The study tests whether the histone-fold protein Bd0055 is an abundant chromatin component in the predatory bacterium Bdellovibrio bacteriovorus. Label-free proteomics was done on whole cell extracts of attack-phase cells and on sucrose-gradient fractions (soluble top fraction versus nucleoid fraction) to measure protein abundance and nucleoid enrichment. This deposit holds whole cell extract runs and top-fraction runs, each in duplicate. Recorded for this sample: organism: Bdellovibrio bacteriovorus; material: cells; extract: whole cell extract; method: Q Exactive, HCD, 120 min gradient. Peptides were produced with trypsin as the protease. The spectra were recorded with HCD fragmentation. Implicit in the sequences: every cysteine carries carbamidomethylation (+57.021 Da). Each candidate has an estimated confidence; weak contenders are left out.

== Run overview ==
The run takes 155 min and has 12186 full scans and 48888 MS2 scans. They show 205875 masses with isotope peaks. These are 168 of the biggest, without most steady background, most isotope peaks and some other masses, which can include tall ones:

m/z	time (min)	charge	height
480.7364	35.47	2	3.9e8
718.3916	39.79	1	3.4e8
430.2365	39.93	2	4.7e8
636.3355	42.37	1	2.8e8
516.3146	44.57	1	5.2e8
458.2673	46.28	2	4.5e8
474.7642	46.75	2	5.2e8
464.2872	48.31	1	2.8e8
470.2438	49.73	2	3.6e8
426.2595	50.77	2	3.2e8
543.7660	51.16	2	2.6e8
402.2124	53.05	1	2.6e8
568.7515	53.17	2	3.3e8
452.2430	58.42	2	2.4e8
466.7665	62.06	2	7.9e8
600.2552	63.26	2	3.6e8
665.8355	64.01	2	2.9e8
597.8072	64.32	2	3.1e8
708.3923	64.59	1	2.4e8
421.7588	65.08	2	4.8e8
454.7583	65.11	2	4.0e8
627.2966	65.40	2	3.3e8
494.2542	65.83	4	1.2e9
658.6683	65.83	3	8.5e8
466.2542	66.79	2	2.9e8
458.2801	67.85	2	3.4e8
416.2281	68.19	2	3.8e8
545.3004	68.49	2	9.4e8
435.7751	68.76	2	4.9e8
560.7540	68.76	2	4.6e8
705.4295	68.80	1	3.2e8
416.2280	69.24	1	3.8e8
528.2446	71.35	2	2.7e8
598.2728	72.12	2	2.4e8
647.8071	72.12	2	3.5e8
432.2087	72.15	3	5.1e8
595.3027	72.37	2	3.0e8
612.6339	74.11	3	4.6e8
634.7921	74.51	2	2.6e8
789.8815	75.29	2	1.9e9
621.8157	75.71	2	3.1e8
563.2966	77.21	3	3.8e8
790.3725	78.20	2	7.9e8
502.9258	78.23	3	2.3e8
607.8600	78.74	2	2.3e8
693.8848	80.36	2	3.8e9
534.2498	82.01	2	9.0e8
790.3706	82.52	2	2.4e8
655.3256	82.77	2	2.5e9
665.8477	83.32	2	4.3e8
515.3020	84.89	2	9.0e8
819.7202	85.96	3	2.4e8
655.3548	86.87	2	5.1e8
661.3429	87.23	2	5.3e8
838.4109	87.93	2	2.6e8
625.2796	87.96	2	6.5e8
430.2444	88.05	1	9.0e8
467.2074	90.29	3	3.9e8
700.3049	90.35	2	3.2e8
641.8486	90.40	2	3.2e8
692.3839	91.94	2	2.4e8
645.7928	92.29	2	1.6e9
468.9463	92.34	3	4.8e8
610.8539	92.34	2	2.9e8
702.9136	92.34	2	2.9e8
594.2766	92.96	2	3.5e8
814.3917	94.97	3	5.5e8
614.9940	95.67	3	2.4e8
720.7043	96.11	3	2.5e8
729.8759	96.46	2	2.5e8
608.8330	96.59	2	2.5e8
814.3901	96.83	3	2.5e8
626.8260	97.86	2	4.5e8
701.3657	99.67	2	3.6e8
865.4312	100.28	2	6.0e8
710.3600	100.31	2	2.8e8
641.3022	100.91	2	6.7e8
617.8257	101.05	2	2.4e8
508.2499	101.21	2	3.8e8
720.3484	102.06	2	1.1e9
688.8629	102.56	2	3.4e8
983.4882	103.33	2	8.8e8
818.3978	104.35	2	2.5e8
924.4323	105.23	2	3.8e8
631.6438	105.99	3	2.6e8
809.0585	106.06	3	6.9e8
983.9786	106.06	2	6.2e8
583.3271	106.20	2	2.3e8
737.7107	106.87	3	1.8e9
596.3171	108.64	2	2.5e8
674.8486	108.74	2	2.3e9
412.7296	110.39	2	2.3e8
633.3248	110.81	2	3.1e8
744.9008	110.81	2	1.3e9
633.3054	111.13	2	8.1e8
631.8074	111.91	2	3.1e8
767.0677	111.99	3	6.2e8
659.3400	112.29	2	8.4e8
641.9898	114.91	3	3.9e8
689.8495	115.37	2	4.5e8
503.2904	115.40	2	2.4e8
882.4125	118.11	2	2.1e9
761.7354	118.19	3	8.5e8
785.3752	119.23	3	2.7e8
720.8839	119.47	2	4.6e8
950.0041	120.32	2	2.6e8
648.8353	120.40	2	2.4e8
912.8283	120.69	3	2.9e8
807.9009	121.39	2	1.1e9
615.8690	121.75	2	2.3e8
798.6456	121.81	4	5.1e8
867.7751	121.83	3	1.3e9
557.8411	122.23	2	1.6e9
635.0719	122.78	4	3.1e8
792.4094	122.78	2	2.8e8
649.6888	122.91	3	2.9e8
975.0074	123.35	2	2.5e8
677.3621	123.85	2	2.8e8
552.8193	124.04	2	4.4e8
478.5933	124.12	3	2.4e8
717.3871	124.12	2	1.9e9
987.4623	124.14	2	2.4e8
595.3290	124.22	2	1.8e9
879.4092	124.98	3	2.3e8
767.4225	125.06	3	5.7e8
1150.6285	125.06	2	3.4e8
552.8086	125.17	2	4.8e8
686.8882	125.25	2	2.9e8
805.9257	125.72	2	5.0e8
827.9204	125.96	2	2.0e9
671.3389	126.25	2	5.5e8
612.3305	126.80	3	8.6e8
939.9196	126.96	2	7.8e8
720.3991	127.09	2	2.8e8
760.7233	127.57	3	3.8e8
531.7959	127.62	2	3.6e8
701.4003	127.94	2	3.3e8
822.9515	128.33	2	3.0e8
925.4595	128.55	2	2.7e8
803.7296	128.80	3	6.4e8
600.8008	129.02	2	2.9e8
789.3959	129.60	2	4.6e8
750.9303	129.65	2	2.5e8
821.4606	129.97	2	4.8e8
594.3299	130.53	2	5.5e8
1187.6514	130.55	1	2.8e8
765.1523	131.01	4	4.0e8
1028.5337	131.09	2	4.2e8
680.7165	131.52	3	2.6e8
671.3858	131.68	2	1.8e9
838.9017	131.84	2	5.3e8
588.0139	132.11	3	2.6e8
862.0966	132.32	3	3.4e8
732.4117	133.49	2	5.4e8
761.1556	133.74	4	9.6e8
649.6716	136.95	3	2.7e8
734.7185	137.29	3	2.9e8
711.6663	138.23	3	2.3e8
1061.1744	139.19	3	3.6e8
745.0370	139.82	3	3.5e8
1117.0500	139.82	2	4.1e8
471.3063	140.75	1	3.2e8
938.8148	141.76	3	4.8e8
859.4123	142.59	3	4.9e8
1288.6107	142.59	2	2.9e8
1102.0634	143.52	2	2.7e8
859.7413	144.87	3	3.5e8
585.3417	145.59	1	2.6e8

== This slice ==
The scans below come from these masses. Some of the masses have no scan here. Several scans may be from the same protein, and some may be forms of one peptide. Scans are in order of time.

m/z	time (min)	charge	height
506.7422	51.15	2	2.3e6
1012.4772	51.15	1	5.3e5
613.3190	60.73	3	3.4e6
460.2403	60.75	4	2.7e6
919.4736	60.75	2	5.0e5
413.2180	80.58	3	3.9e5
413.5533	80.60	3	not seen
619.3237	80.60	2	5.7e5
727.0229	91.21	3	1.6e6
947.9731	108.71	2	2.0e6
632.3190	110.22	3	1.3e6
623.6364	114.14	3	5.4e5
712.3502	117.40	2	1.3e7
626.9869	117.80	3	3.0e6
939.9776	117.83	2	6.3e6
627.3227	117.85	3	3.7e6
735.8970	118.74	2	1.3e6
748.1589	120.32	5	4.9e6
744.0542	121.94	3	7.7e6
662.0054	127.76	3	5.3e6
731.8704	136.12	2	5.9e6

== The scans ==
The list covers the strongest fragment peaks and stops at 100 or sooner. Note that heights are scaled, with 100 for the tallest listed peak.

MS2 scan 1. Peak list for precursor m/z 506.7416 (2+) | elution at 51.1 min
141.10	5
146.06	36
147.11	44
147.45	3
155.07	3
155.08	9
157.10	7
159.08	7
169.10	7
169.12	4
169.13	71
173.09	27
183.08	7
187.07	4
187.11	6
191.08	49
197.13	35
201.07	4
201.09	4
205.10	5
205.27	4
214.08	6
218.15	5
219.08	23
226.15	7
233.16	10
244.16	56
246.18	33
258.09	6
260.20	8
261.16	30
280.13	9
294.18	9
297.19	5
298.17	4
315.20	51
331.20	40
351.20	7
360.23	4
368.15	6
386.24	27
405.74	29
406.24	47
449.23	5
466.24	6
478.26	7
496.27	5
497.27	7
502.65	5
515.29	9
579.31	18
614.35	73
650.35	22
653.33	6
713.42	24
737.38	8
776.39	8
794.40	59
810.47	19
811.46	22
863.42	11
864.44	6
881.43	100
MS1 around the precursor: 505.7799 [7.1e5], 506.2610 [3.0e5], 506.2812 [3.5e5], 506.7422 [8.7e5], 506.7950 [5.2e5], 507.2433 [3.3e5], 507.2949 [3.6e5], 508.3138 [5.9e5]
First choice: MSGSATFSPK
Probability correct: 99%
From: Protein-tyrosine phosphatase 2 (Bd1204, Q6MNP0)
Ions assigned: y1 = 147.11, a2 = 191.08, b2-H2O = 201.07, b2 = 219.08, y2-H2O = 226.15, y2 = 244.16, b3-H2O = 258.09, y3 = 331.20, y4 = 478.26, y5 = 579.31, y6 = 650.35, y7 = 737.38, y8-H2O = 776.39, y8 = 794.40, y9-H2O = 863.42, y9 = 881.43

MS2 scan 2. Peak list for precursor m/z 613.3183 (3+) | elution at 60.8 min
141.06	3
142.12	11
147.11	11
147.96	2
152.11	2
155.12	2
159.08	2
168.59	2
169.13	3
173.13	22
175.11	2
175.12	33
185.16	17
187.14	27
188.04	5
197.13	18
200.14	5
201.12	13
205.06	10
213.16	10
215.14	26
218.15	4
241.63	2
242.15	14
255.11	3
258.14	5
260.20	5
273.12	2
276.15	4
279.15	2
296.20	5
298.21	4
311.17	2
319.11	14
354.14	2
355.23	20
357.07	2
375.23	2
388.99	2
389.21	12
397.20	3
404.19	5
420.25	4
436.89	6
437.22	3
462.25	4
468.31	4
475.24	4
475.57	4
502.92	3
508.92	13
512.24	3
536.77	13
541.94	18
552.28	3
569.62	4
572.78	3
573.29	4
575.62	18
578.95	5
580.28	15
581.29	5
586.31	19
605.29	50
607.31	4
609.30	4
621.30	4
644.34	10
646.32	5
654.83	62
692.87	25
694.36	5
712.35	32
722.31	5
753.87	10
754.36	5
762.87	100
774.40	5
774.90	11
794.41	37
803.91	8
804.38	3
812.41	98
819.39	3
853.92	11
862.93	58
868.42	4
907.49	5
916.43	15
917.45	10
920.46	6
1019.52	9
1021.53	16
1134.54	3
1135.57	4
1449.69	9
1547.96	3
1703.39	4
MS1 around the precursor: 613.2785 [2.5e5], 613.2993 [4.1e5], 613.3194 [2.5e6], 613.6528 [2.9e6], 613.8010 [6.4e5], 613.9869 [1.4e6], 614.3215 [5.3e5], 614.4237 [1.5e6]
First choice: LTVTDHVRPVDSEVDR
Probability correct: 99%
From: Protein-tyrosine phosphatase 2 (Bd1204, Q6MNP0)
Ions assigned: int TV-CO = 173.13, y1 = 175.12, a2 = 187.14, b2-H2O = 197.13, int TV = 201.12, b2 = 215.14, y2-NH3 = 273.12, b3-H2O = 296.20, int TDH = 354.14, y3 = 389.21, y13^3 = 508.92, y9^2 = 536.77, y14^3 = 541.94, y15^3 = 575.62, y10^2 = 586.31, y5 = 605.29, prec-H2O^3 = 607.31, y11-NH3^2 = 646.32, y11^2 = 654.83, y12^2 = 712.35, y13-H2O^2 = 753.87, y13-NH3^2 = 754.36, y13^2 = 762.87, b14^2 = 774.90, y14^2 = 812.41, y7 = 819.39, y15-H2O^2 = 853.92, y15^2 = 862.93, y8 = 916.43
Likely interfering peptide: GM[+15.9949]NITICTTAK, 2+, precursor 613.30. Ions: y1 = 147.11, b2 = 205.06, y2 = 218.15, b3 = 319.11, y4 = 420.25, y5 = 580.28, y7 = 794.41, y8 = 907.49, y9 = 1021.53

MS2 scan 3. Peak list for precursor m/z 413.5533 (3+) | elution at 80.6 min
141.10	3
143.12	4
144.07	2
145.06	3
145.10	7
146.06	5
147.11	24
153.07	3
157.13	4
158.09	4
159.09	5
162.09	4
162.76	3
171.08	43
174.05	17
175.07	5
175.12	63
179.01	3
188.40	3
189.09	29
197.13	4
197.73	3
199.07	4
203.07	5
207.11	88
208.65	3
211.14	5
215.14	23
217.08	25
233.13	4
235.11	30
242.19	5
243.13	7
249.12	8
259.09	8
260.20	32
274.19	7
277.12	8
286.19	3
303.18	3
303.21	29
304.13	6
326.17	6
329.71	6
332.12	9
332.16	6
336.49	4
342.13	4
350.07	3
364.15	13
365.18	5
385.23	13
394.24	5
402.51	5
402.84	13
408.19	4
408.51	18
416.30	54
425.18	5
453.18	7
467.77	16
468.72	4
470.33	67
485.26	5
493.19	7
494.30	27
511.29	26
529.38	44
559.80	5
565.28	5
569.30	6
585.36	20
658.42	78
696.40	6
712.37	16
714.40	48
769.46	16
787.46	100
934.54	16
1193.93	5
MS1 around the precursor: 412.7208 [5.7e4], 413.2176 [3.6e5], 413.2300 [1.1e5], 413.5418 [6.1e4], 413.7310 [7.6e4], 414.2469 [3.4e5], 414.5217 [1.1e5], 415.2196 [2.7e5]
First choice: TDSFEEIIKR as its M+1 isotope
Probability correct: 99%
From: Protein-tyrosine phosphatase 2 (Bd1204, Q6MNP0)
Ions assigned: y1-NH3 = 158.09, int DS-CO = 175.07, y1 = 175.12, a2 = 189.09, b2-H2O = 199.07, int DS = 203.07, int SF-CO = 207.11, y3^2 = 208.65, int EI-CO = 215.14, b2 = 217.08, int SF = 235.11, int IK = 242.19, int EI = 243.13, int FE-CO = 249.12, int EE = 259.09, int FE = 277.12, y2-NH3 = 286.19, y2 = 303.21, y5^2 = 329.71, int SFE = 364.15, y6-H2O^2 = 385.23, y6^2 = 394.24, y3 = 416.30, y7^2 = 467.77, int EEII = 485.26, int SFEE = 493.19, y8^2 = 511.29, y4 = 529.38, y9-H2O^2 = 559.80, y5 = 658.42, y6-H2O = 769.46, y6 = 787.46, y7 = 934.54

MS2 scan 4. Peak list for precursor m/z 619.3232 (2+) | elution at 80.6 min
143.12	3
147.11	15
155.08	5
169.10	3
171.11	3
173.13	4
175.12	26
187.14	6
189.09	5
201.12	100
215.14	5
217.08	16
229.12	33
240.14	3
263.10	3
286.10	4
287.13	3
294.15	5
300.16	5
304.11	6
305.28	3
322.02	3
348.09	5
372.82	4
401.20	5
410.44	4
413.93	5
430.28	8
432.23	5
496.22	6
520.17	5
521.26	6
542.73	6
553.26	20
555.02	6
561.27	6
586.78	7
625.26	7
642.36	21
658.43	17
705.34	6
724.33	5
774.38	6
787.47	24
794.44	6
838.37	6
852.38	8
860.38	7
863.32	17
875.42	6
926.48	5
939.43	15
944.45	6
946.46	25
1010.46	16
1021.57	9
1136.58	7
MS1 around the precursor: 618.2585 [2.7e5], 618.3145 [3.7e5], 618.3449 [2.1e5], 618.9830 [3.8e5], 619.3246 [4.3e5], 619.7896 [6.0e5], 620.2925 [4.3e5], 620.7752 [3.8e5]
First choice: TDSFEEIIKR
Probability correct: 99%
From: Protein-tyrosine phosphatase 2 (Bd1204, Q6MNP0)
Ions assigned: y1 = 175.12, a2 = 189.09, b2 = 217.08, b3-H2O = 286.10, b3 = 304.11, y5 = 658.43, y6 = 787.47, y8 = 1021.57, y9 = 1136.58

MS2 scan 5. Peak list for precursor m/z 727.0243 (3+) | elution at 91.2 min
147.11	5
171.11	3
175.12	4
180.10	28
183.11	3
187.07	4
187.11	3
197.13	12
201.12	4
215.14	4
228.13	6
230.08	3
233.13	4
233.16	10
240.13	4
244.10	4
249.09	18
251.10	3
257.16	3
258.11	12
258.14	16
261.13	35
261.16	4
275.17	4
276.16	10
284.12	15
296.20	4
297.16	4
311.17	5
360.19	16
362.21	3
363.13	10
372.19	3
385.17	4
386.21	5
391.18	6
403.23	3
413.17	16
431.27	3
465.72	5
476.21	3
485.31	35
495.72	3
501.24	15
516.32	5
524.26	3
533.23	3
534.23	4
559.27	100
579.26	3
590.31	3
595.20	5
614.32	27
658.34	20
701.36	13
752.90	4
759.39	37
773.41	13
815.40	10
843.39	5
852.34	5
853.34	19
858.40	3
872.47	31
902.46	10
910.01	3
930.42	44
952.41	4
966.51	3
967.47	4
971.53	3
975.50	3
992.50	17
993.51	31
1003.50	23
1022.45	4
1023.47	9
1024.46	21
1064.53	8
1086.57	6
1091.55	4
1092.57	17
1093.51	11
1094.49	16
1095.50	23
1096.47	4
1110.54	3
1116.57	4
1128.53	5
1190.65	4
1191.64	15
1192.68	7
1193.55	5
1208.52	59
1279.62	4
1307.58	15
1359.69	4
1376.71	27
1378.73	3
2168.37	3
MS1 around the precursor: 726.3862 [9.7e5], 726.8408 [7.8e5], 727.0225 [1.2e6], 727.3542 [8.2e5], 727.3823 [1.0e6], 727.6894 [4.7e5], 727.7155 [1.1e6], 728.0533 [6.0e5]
First choice: RNTELSNDYDVLTVPADEK
Probability correct: 99%
From: Protein-tyrosine phosphatase 2 (Bd1204, Q6MNP0)
Ions assigned: y1 = 147.11, y2-H2O = 258.14, y2 = 276.16, int PAD = 284.12, b3 = 372.19, y3 = 391.18, int PADE = 413.17, b8^2 = 465.72, b4 = 501.24, y5 = 559.27, b5 = 614.32, y6 = 658.34, b6 = 701.36, y7 = 759.39, b7 = 815.40, y8 = 872.47, b8 = 930.42, y9 = 971.53, y10 = 1086.57, b10 = 1208.52, b11 = 1307.58
Likely interfering peptide: M[+15.9949]TNLSLKPYLTEEQIQQK, 3+, precursor 727.38. Ions: b2 = 249.09, y2 = 275.17, b3 = 363.13, y3 = 403.23, y4 = 516.32, y6 = 773.41, y7 = 902.46, y8 = 1003.50, y11 = 1376.71

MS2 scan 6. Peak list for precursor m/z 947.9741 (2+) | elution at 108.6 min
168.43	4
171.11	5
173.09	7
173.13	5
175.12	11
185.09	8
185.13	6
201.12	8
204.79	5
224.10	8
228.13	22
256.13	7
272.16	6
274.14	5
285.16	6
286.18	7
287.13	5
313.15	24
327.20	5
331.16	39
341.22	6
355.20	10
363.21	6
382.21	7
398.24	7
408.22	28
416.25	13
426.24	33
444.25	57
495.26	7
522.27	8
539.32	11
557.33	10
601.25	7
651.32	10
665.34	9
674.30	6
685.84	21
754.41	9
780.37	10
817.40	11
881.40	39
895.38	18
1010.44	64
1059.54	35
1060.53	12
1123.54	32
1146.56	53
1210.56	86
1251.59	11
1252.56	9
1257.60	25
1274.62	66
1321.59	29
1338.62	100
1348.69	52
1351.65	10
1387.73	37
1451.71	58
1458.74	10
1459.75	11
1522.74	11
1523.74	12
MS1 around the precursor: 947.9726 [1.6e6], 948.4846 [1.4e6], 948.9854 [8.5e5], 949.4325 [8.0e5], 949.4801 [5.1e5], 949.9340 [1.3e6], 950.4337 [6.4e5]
First choice: IGTTAIQSIETEESM[+15.9949]IR
Probability correct: 99%
From: Protein-tyrosine phosphatase 2 (Bd1204, Q6MNP0)
Ions assigned: b2 = 171.11, int TA = 173.09, int SI-CO = 173.13, y1 = 175.12, int AI = 185.13, int SI = 201.12, int TTA-H2O = 256.13, b3 = 272.16, int TTA = 274.14, int TAI = 286.18, int GTTA = 331.16, b4-H2O = 355.20, a5 = 416.25, b5-H2O = 426.24, b5 = 444.25, y4 = 522.27, b6-H2O = 539.32, b6 = 557.33, y5 = 651.32, b8-H2O = 754.41, y6 = 780.37, y7 = 881.40, y8 = 1010.44, y9-CH4SO = 1059.54, y9 = 1123.54, y10-CH4SO = 1146.56, y10 = 1210.56, y11-CH4SO = 1274.62, y11-NH3 = 1321.59, y11 = 1338.62, y12 = 1451.71, y13-CH4SO = 1458.74, y13-CH4SO M+1 = 1459.75, y13 = 1522.74, y13 M+1 = 1523.74

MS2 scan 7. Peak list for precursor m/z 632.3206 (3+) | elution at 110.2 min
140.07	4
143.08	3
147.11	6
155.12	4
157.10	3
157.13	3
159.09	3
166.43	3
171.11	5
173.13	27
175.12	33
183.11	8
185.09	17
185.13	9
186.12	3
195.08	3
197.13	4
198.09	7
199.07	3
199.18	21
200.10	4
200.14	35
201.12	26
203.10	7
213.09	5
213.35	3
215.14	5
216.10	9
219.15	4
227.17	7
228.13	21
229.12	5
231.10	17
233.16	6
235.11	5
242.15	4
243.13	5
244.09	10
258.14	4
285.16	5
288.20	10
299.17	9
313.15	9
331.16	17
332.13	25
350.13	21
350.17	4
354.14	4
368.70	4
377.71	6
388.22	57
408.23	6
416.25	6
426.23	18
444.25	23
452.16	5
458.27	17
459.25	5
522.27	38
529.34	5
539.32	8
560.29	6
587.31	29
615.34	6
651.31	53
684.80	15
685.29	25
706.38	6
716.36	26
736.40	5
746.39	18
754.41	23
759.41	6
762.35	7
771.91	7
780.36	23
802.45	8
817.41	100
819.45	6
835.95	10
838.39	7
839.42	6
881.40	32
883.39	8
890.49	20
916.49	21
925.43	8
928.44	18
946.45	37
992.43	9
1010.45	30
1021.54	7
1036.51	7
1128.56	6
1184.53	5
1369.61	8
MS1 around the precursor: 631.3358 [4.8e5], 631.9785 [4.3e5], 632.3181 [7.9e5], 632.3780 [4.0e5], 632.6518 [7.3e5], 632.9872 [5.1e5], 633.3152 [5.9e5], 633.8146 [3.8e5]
The same neutral mass as scan 6, at another charge, but 2 min later. Shared peaks include scan 6's b2, b5, y1, y4, y5, y6, y7 and y8.
First choice: IGTTAIQSIETEESM[+15.9949]IR
Probability correct: 99%
From: Protein-tyrosine phosphatase 2 (Bd1204, Q6MNP0)
Ions assigned: b2 = 171.11, y1 = 175.12, y2 = 288.20, int GTTA = 331.16, b5-H2O = 426.23, b5 = 444.25, y4-CH4SO = 458.27, y4 = 522.27, b6-H2O = 539.32, y5-CH4SO = 587.31, y5 = 651.31, y6-CH4SO = 716.36, b8-H2O = 754.41, y6-H2O = 762.35, y6 = 780.36, y7 = 881.40, y8-CH4SO = 946.45, y8-H2O = 992.43, y8 = 1010.45

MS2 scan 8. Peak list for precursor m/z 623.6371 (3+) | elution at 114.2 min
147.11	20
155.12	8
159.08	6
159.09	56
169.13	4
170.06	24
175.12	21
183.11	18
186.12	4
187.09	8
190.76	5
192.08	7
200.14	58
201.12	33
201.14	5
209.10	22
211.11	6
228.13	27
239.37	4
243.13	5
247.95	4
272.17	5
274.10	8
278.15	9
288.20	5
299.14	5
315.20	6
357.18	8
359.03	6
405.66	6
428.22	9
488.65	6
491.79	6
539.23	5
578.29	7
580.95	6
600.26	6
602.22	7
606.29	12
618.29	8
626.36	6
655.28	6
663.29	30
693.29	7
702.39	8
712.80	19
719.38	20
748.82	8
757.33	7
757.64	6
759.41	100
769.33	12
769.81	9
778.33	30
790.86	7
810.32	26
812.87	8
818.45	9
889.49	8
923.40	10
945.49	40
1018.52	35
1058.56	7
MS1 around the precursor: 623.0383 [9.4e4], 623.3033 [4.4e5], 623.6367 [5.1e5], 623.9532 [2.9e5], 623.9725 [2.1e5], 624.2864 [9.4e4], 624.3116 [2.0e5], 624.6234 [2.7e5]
First choice: AHPNGEGM[+15.9949]LWGEWVLR as its M+1 isotope
Probability correct: 99%
From: Protein-tyrosine phosphatase 2 (Bd1204, Q6MNP0)
Ions assigned: Imm-W = 159.09, y1 = 175.12, b2 = 209.10, y2 = 288.20, b8^2 = 405.66, int PNGEGM[+15.9949] = 602.22, b7 = 663.29, y5 = 702.39, y6 = 759.41, b14^2 = 790.86, b8 = 810.32, b9 = 923.40, y7 = 945.49, y8 = 1058.56

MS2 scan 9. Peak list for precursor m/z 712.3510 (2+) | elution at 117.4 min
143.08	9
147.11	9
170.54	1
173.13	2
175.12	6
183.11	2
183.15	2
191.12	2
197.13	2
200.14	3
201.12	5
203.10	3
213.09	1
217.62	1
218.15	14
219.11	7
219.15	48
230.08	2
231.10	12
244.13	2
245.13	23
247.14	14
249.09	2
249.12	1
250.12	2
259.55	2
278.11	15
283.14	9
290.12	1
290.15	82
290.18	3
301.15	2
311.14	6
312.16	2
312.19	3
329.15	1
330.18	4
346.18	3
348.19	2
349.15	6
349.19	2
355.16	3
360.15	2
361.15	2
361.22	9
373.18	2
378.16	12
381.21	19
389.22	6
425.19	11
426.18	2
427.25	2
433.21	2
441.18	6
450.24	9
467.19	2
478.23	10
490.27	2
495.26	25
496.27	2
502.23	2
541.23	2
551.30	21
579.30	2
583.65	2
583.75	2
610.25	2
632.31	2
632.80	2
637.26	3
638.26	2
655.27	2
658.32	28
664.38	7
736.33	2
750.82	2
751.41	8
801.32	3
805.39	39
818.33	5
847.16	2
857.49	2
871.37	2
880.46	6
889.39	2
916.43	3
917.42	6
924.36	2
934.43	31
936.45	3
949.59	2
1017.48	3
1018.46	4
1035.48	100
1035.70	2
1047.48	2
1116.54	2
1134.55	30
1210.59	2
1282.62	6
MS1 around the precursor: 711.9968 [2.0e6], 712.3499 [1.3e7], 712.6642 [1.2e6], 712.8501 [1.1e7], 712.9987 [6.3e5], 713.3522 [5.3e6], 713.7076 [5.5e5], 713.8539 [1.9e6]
First choice: AAFVTEFYNYAK
Probability correct: 99%
From: Protein-tyrosine phosphatase 2 (Bd1204, Q6MNP0)
Ions assigned: b2 = 143.08, y1 = 147.11, int AF-CO = 191.12, y2-H2O = 200.14, y2-NH3 = 201.12, int TE-CO = 203.10, int TE-H2O = 213.09, y2 = 218.15, int AF = 219.11, int FV-CO = 219.15, int TE = 231.10, int FV = 247.14, int YN-CO = 250.12, int YN = 278.11, int FY-CO = 283.14, b3 = 290.15, int FY = 311.14, int FVT-H2O = 330.18, int FVT = 348.19, int NYA = 349.15, a4 = 361.22, int TEF = 378.16, y3 = 381.21, b4 = 389.22, int YNY = 441.18, y4-NH3 = 478.23, b5 = 490.27, y4 = 495.26, int TEFY = 541.23, y10-H2O^2 = 632.31, y10-NH3^2 = 632.80, y5 = 658.32, y6 = 805.39, y7-H2O = 916.43, y7 = 934.43, y8-H2O = 1017.48, y8-NH3 = 1018.46, y8 = 1035.48, y9-H2O = 1116.54, y9 = 1134.55

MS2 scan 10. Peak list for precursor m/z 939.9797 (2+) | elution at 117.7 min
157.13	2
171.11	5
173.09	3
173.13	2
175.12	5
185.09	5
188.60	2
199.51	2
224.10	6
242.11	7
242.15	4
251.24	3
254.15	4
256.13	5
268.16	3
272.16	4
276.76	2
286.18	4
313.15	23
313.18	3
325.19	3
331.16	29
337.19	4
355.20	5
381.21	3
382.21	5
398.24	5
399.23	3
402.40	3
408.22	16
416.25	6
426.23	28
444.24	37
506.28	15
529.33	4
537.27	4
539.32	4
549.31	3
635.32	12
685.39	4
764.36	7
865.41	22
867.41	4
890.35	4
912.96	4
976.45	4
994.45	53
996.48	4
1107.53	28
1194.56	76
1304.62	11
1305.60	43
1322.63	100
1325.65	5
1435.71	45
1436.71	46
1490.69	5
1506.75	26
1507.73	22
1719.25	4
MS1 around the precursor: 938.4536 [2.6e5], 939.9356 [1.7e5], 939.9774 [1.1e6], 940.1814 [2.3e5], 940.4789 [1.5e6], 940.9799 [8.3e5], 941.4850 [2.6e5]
Relative to scan 6, this peptide measures about 15.99 Da lighter. Recurring here: scan 6's b2, b3, b5 and y1. Moved by the same mass: that scan's y4 to 506.28, y5 to 635.32, y7 to 865.41, y8 to 994.45, y9 to 1107.53.
First choice: IGTTAIQSIETEESMIR
Probability correct: 99%
From: Protein-tyrosine phosphatase 2 (Bd1204, Q6MNP0)
Ions assigned: b2 = 171.11, int TA = 173.09, y1 = 175.12, int IQ = 242.15, b3-H2O = 254.15, b3 = 272.16, int TAI = 286.18, int GTTA = 331.16, b4-H2O = 355.20, a5 = 416.25, b5-H2O = 426.23, b5 = 444.24, y4 = 506.28, b6-H2O = 539.32, y5 = 635.32, b7 = 685.39, y6 = 764.36, y7 = 865.41, y8-H2O = 976.45, y8 = 994.45, y9 = 1107.53, y10 = 1194.56, y11-H2O = 1304.62, y11-NH3 = 1305.60, y11 = 1322.63, y12 = 1435.71, y12 M+1 = 1436.71, y13 = 1506.75

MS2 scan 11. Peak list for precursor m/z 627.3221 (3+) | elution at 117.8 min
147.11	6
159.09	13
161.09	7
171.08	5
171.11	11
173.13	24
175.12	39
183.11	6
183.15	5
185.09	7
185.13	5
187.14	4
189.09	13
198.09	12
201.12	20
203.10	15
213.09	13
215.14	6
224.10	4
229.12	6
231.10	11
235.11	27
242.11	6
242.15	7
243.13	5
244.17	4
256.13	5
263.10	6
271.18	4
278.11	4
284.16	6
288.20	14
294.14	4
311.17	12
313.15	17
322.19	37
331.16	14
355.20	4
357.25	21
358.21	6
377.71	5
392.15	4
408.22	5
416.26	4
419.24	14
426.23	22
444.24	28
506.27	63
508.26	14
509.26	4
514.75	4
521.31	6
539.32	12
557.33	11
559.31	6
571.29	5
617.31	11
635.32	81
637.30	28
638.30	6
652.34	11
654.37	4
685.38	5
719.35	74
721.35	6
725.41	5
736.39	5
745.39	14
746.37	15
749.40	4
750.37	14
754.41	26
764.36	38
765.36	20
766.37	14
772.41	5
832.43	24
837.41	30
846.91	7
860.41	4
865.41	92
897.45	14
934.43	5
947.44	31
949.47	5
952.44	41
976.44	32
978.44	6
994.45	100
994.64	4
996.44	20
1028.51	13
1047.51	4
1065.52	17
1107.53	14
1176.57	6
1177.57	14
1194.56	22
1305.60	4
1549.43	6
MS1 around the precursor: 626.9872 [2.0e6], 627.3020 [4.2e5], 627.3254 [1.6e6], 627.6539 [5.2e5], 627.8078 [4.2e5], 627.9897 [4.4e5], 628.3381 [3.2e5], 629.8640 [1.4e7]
First choice: IGTTAIQSIETEESMIR as its M+1 isotope
Probability correct: 99%
From: Protein-tyrosine phosphatase 2 (Bd1204, Q6MNP0)
Ions assigned: b2 = 171.11, int SI-CO = 173.13, y1 = 175.12, int SI-H2O = 183.11, int TT-H2O = 185.09, int AI = 185.13, int SI = 201.12, int TT = 203.10, int ET-H2O = 213.09, int IE-CO = 215.14, int ET = 231.10, int IQ = 242.15, int IE = 243.13, a3 = 244.17, y2-NH3 = 271.18, y2 = 288.20, int GTTA = 331.16, b4-H2O = 355.20, y3 = 419.24, b5-H2O = 426.23, b5 = 444.24, y4 = 506.27, b6-H2O = 539.32, b6 = 557.33, y5-H2O = 617.31, y5 = 635.32, b7 = 685.38, b8-H2O = 754.41, y6 = 764.36, b8 = 772.41, y7 = 865.41, y8-H2O = 976.44, y8 = 994.45, y9 = 1107.53, y10-H2O = 1176.57, y10-H2O M+1 = 1177.57, y10 = 1194.56, y11-NH3 = 1305.60

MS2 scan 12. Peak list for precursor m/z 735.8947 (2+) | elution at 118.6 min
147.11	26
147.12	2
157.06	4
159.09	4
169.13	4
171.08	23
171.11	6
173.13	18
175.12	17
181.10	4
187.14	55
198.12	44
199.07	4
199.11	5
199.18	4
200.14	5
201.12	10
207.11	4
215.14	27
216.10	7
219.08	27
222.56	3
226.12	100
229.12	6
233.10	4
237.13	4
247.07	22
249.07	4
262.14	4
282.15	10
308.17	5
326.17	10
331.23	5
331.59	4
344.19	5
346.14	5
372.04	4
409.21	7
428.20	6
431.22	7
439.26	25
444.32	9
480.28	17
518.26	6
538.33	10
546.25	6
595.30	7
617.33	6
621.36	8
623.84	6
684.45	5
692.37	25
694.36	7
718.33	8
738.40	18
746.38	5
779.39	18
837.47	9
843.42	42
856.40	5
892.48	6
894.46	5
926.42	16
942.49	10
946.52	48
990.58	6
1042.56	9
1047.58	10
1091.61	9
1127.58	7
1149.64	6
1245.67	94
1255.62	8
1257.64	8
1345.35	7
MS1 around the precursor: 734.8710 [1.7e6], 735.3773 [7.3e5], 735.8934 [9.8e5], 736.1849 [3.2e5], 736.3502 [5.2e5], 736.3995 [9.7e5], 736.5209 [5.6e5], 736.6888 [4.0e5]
First choice: PQPTTPVELVFDK
Probability correct: 99%
From: Protein-tyrosine phosphatase 2 (Bd1204, Q6MNP0)
Ions assigned: y1 = 147.11, a2 = 198.12, b2 = 226.12, y2 = 262.14, int PVE = 326.17, y3 = 409.21, int PVEL = 439.26, int PVELV = 538.33, y5 = 621.36, y8 = 946.52, y9 = 1047.58, y11 = 1245.67

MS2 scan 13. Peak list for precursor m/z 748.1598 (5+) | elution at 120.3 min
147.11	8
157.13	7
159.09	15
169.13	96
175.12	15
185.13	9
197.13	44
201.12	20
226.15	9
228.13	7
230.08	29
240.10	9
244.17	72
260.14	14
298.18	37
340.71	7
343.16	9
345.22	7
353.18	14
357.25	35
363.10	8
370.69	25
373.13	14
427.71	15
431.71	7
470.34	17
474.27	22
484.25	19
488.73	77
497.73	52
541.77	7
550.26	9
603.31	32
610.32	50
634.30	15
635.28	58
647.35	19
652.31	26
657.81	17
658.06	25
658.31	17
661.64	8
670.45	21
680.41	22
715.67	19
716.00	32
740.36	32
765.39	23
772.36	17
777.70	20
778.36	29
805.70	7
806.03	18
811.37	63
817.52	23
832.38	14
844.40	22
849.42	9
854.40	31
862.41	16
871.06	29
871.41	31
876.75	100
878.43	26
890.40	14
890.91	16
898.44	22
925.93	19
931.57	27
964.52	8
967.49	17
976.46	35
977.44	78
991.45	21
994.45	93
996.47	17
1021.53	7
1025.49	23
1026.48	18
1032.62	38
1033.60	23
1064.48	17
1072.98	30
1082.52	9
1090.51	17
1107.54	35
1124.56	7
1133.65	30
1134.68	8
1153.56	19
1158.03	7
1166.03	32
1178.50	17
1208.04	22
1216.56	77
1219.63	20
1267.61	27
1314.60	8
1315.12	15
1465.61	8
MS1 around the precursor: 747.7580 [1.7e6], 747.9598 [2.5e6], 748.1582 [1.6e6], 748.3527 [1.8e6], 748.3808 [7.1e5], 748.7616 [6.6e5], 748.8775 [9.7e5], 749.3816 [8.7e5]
First choice: QESHGLINDIPVTWYADRDWANADLNHEEAVR as its M+2 isotope
Probability correct: 99%
From: Protein-tyrosine phosphatase 2 (Bd1204, Q6MNP0)
Ions assigned: Imm-W = 159.09, int PV-CO = 169.13, y1 = 175.12, int PV = 197.13, int VT = 201.12, int IN = 228.13, int ND = 230.08, b2-H2O = 240.10, int PVT = 298.18, int IND = 343.16, y3 = 345.22, y6^2 = 370.69, y7^2 = 427.71, b8-NH3^2 = 431.71, y4 = 474.27, y8^2 = 484.25, b9-H2O^2 = 488.73, b9^2 = 497.73, y9^2 = 541.77, y5 = 603.31, y11^2 = 634.30, b6-NH3 = 635.28, b6 = 652.31, y18^3 = 715.67, y18^3 M+1 = 716.00, y6 = 740.36, b7 = 765.39, y19^3 = 777.70, y20^3 = 811.37, y21^3 = 844.40, y7 = 854.40, b8-NH3 = 862.41, y22^3 = 876.75, y15^2 = 898.44, y8 = 967.49, b9-H2O = 976.46, b9-NH3 = 977.44, y17^2 = 991.45, b9 = 994.45, y18-NH3^2 = 1064.48, y18^2 = 1072.98, y9 = 1082.52, b10-NH3 = 1090.51, b10 = 1107.54, y10 = 1153.56, y19^2 = 1166.03, y20-NH3^2 = 1208.04, y20^2 = 1216.56, y11 = 1267.61, y22^2 = 1314.60

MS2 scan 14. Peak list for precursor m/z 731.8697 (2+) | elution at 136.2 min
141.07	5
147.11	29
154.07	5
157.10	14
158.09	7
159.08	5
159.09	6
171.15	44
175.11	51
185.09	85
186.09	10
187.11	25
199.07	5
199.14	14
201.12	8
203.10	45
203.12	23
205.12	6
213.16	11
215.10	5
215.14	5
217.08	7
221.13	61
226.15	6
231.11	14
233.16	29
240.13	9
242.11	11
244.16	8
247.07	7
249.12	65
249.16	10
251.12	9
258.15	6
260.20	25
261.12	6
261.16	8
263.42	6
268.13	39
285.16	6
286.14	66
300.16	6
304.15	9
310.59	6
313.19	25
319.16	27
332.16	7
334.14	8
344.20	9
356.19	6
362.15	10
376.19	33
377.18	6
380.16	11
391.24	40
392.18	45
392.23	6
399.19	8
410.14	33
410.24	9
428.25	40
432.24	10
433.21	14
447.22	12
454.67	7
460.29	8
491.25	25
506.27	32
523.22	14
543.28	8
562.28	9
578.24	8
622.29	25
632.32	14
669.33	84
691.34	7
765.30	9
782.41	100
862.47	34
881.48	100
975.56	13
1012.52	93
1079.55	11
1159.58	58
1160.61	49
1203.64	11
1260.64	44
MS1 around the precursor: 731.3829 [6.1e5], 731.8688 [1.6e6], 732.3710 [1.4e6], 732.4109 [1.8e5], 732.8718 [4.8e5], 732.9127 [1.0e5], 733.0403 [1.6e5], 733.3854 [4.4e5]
First choice: TTTFMVLYDMLK
Probability correct: 99%
From: Protein-tyrosine phosphatase 2 (Bd1204, Q6MNP0)
Ions assigned: y1 = 147.11, a2 = 175.11, b2-H2O = 185.09, b2 = 203.10, int MV-CO = 203.12, int VL = 213.16, int TF-CO = 221.13, int MV = 231.11, int DM = 247.07, int TF = 249.12, y2 = 260.20, b3-H2O = 286.14, b3 = 304.15, int MVL = 344.20, int TFM-H2O = 362.15, int TFM = 380.16, y3 = 391.24, int LYD = 392.18, int YDM = 410.14, b4-H2O = 433.21, int VLYD = 491.25, y4 = 506.27, int LYDM = 523.22, y5 = 669.33, y6 = 782.41, y7 = 881.48, y8 = 1012.52, y9 = 1159.58, y10 = 1260.64

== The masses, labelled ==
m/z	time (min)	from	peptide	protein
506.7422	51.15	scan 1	MSGSATFSPK	Protein-tyrosine phosphatase 2 (Q6MNP0)
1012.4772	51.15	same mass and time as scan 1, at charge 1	MSGSATFSPK	Protein-tyrosine phosphatase 2 (Q6MNP0)
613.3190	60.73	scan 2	LTVTDHVRPVDSEVDR	Protein-tyrosine phosphatase 2 (Q6MNP0)
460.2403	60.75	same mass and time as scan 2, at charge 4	LTVTDHVRPVDSEVDR	Protein-tyrosine phosphatase 2 (Q6MNP0)
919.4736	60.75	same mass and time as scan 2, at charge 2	LTVTDHVRPVDSEVDR	Protein-tyrosine phosphatase 2 (Q6MNP0)
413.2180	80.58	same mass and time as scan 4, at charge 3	TDSFEEIIKR	Protein-tyrosine phosphatase 2 (Q6MNP0)
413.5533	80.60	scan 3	TDSFEEIIKR as its M+1 isotope	Protein-tyrosine phosphatase 2 (Q6MNP0)
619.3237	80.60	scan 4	TDSFEEIIKR	Protein-tyrosine phosphatase 2 (Q6MNP0)
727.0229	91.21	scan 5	RNTELSNDYDVLTVPADEK	Protein-tyrosine phosphatase 2 (Q6MNP0)
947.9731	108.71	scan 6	IGTTAIQSIETEESM[+15.9949]IR	Protein-tyrosine phosphatase 2 (Q6MNP0)
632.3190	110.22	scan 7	IGTTAIQSIETEESM[+15.9949]IR	Protein-tyrosine phosphatase 2 (Q6MNP0)
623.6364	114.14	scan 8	AHPNGEGM[+15.9949]LWGEWVLR as its M+1 isotope	Protein-tyrosine phosphatase 2 (Q6MNP0)
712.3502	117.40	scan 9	AAFVTEFYNYAK	Protein-tyrosine phosphatase 2 (Q6MNP0)
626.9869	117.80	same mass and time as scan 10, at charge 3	IGTTAIQSIETEESMIR	Protein-tyrosine phosphatase 2 (Q6MNP0)
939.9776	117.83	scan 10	IGTTAIQSIETEESMIR	Protein-tyrosine phosphatase 2 (Q6MNP0)
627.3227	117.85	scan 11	IGTTAIQSIETEESMIR as its M+1 isotope	Protein-tyrosine phosphatase 2 (Q6MNP0)
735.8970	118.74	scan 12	PQPTTPVELVFDK	Protein-tyrosine phosphatase 2 (Q6MNP0)
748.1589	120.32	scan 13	QESHGLINDIPVTWYADRDWANADLNHEEAVR as its M+2 isotope	Protein-tyrosine phosphatase 2 (Q6MNP0)
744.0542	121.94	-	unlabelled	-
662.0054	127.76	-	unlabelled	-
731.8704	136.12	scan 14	TTTFMVLYDMLK	Protein-tyrosine phosphatase 2 (Q6MNP0)

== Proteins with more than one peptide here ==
- Scans 1, 2, 3, 4, 5, 6, 7, 8, 9, 10, 11, 12, 13 and 14: 10 peptides of Protein-tyrosine phosphatase 2 (Bd1204, Q6MNP0). These scans cover residues 40-52, 70-79, 102-133, 148-164, 173-188, 213-224, 228-255 and 266-293 of its 293 residues.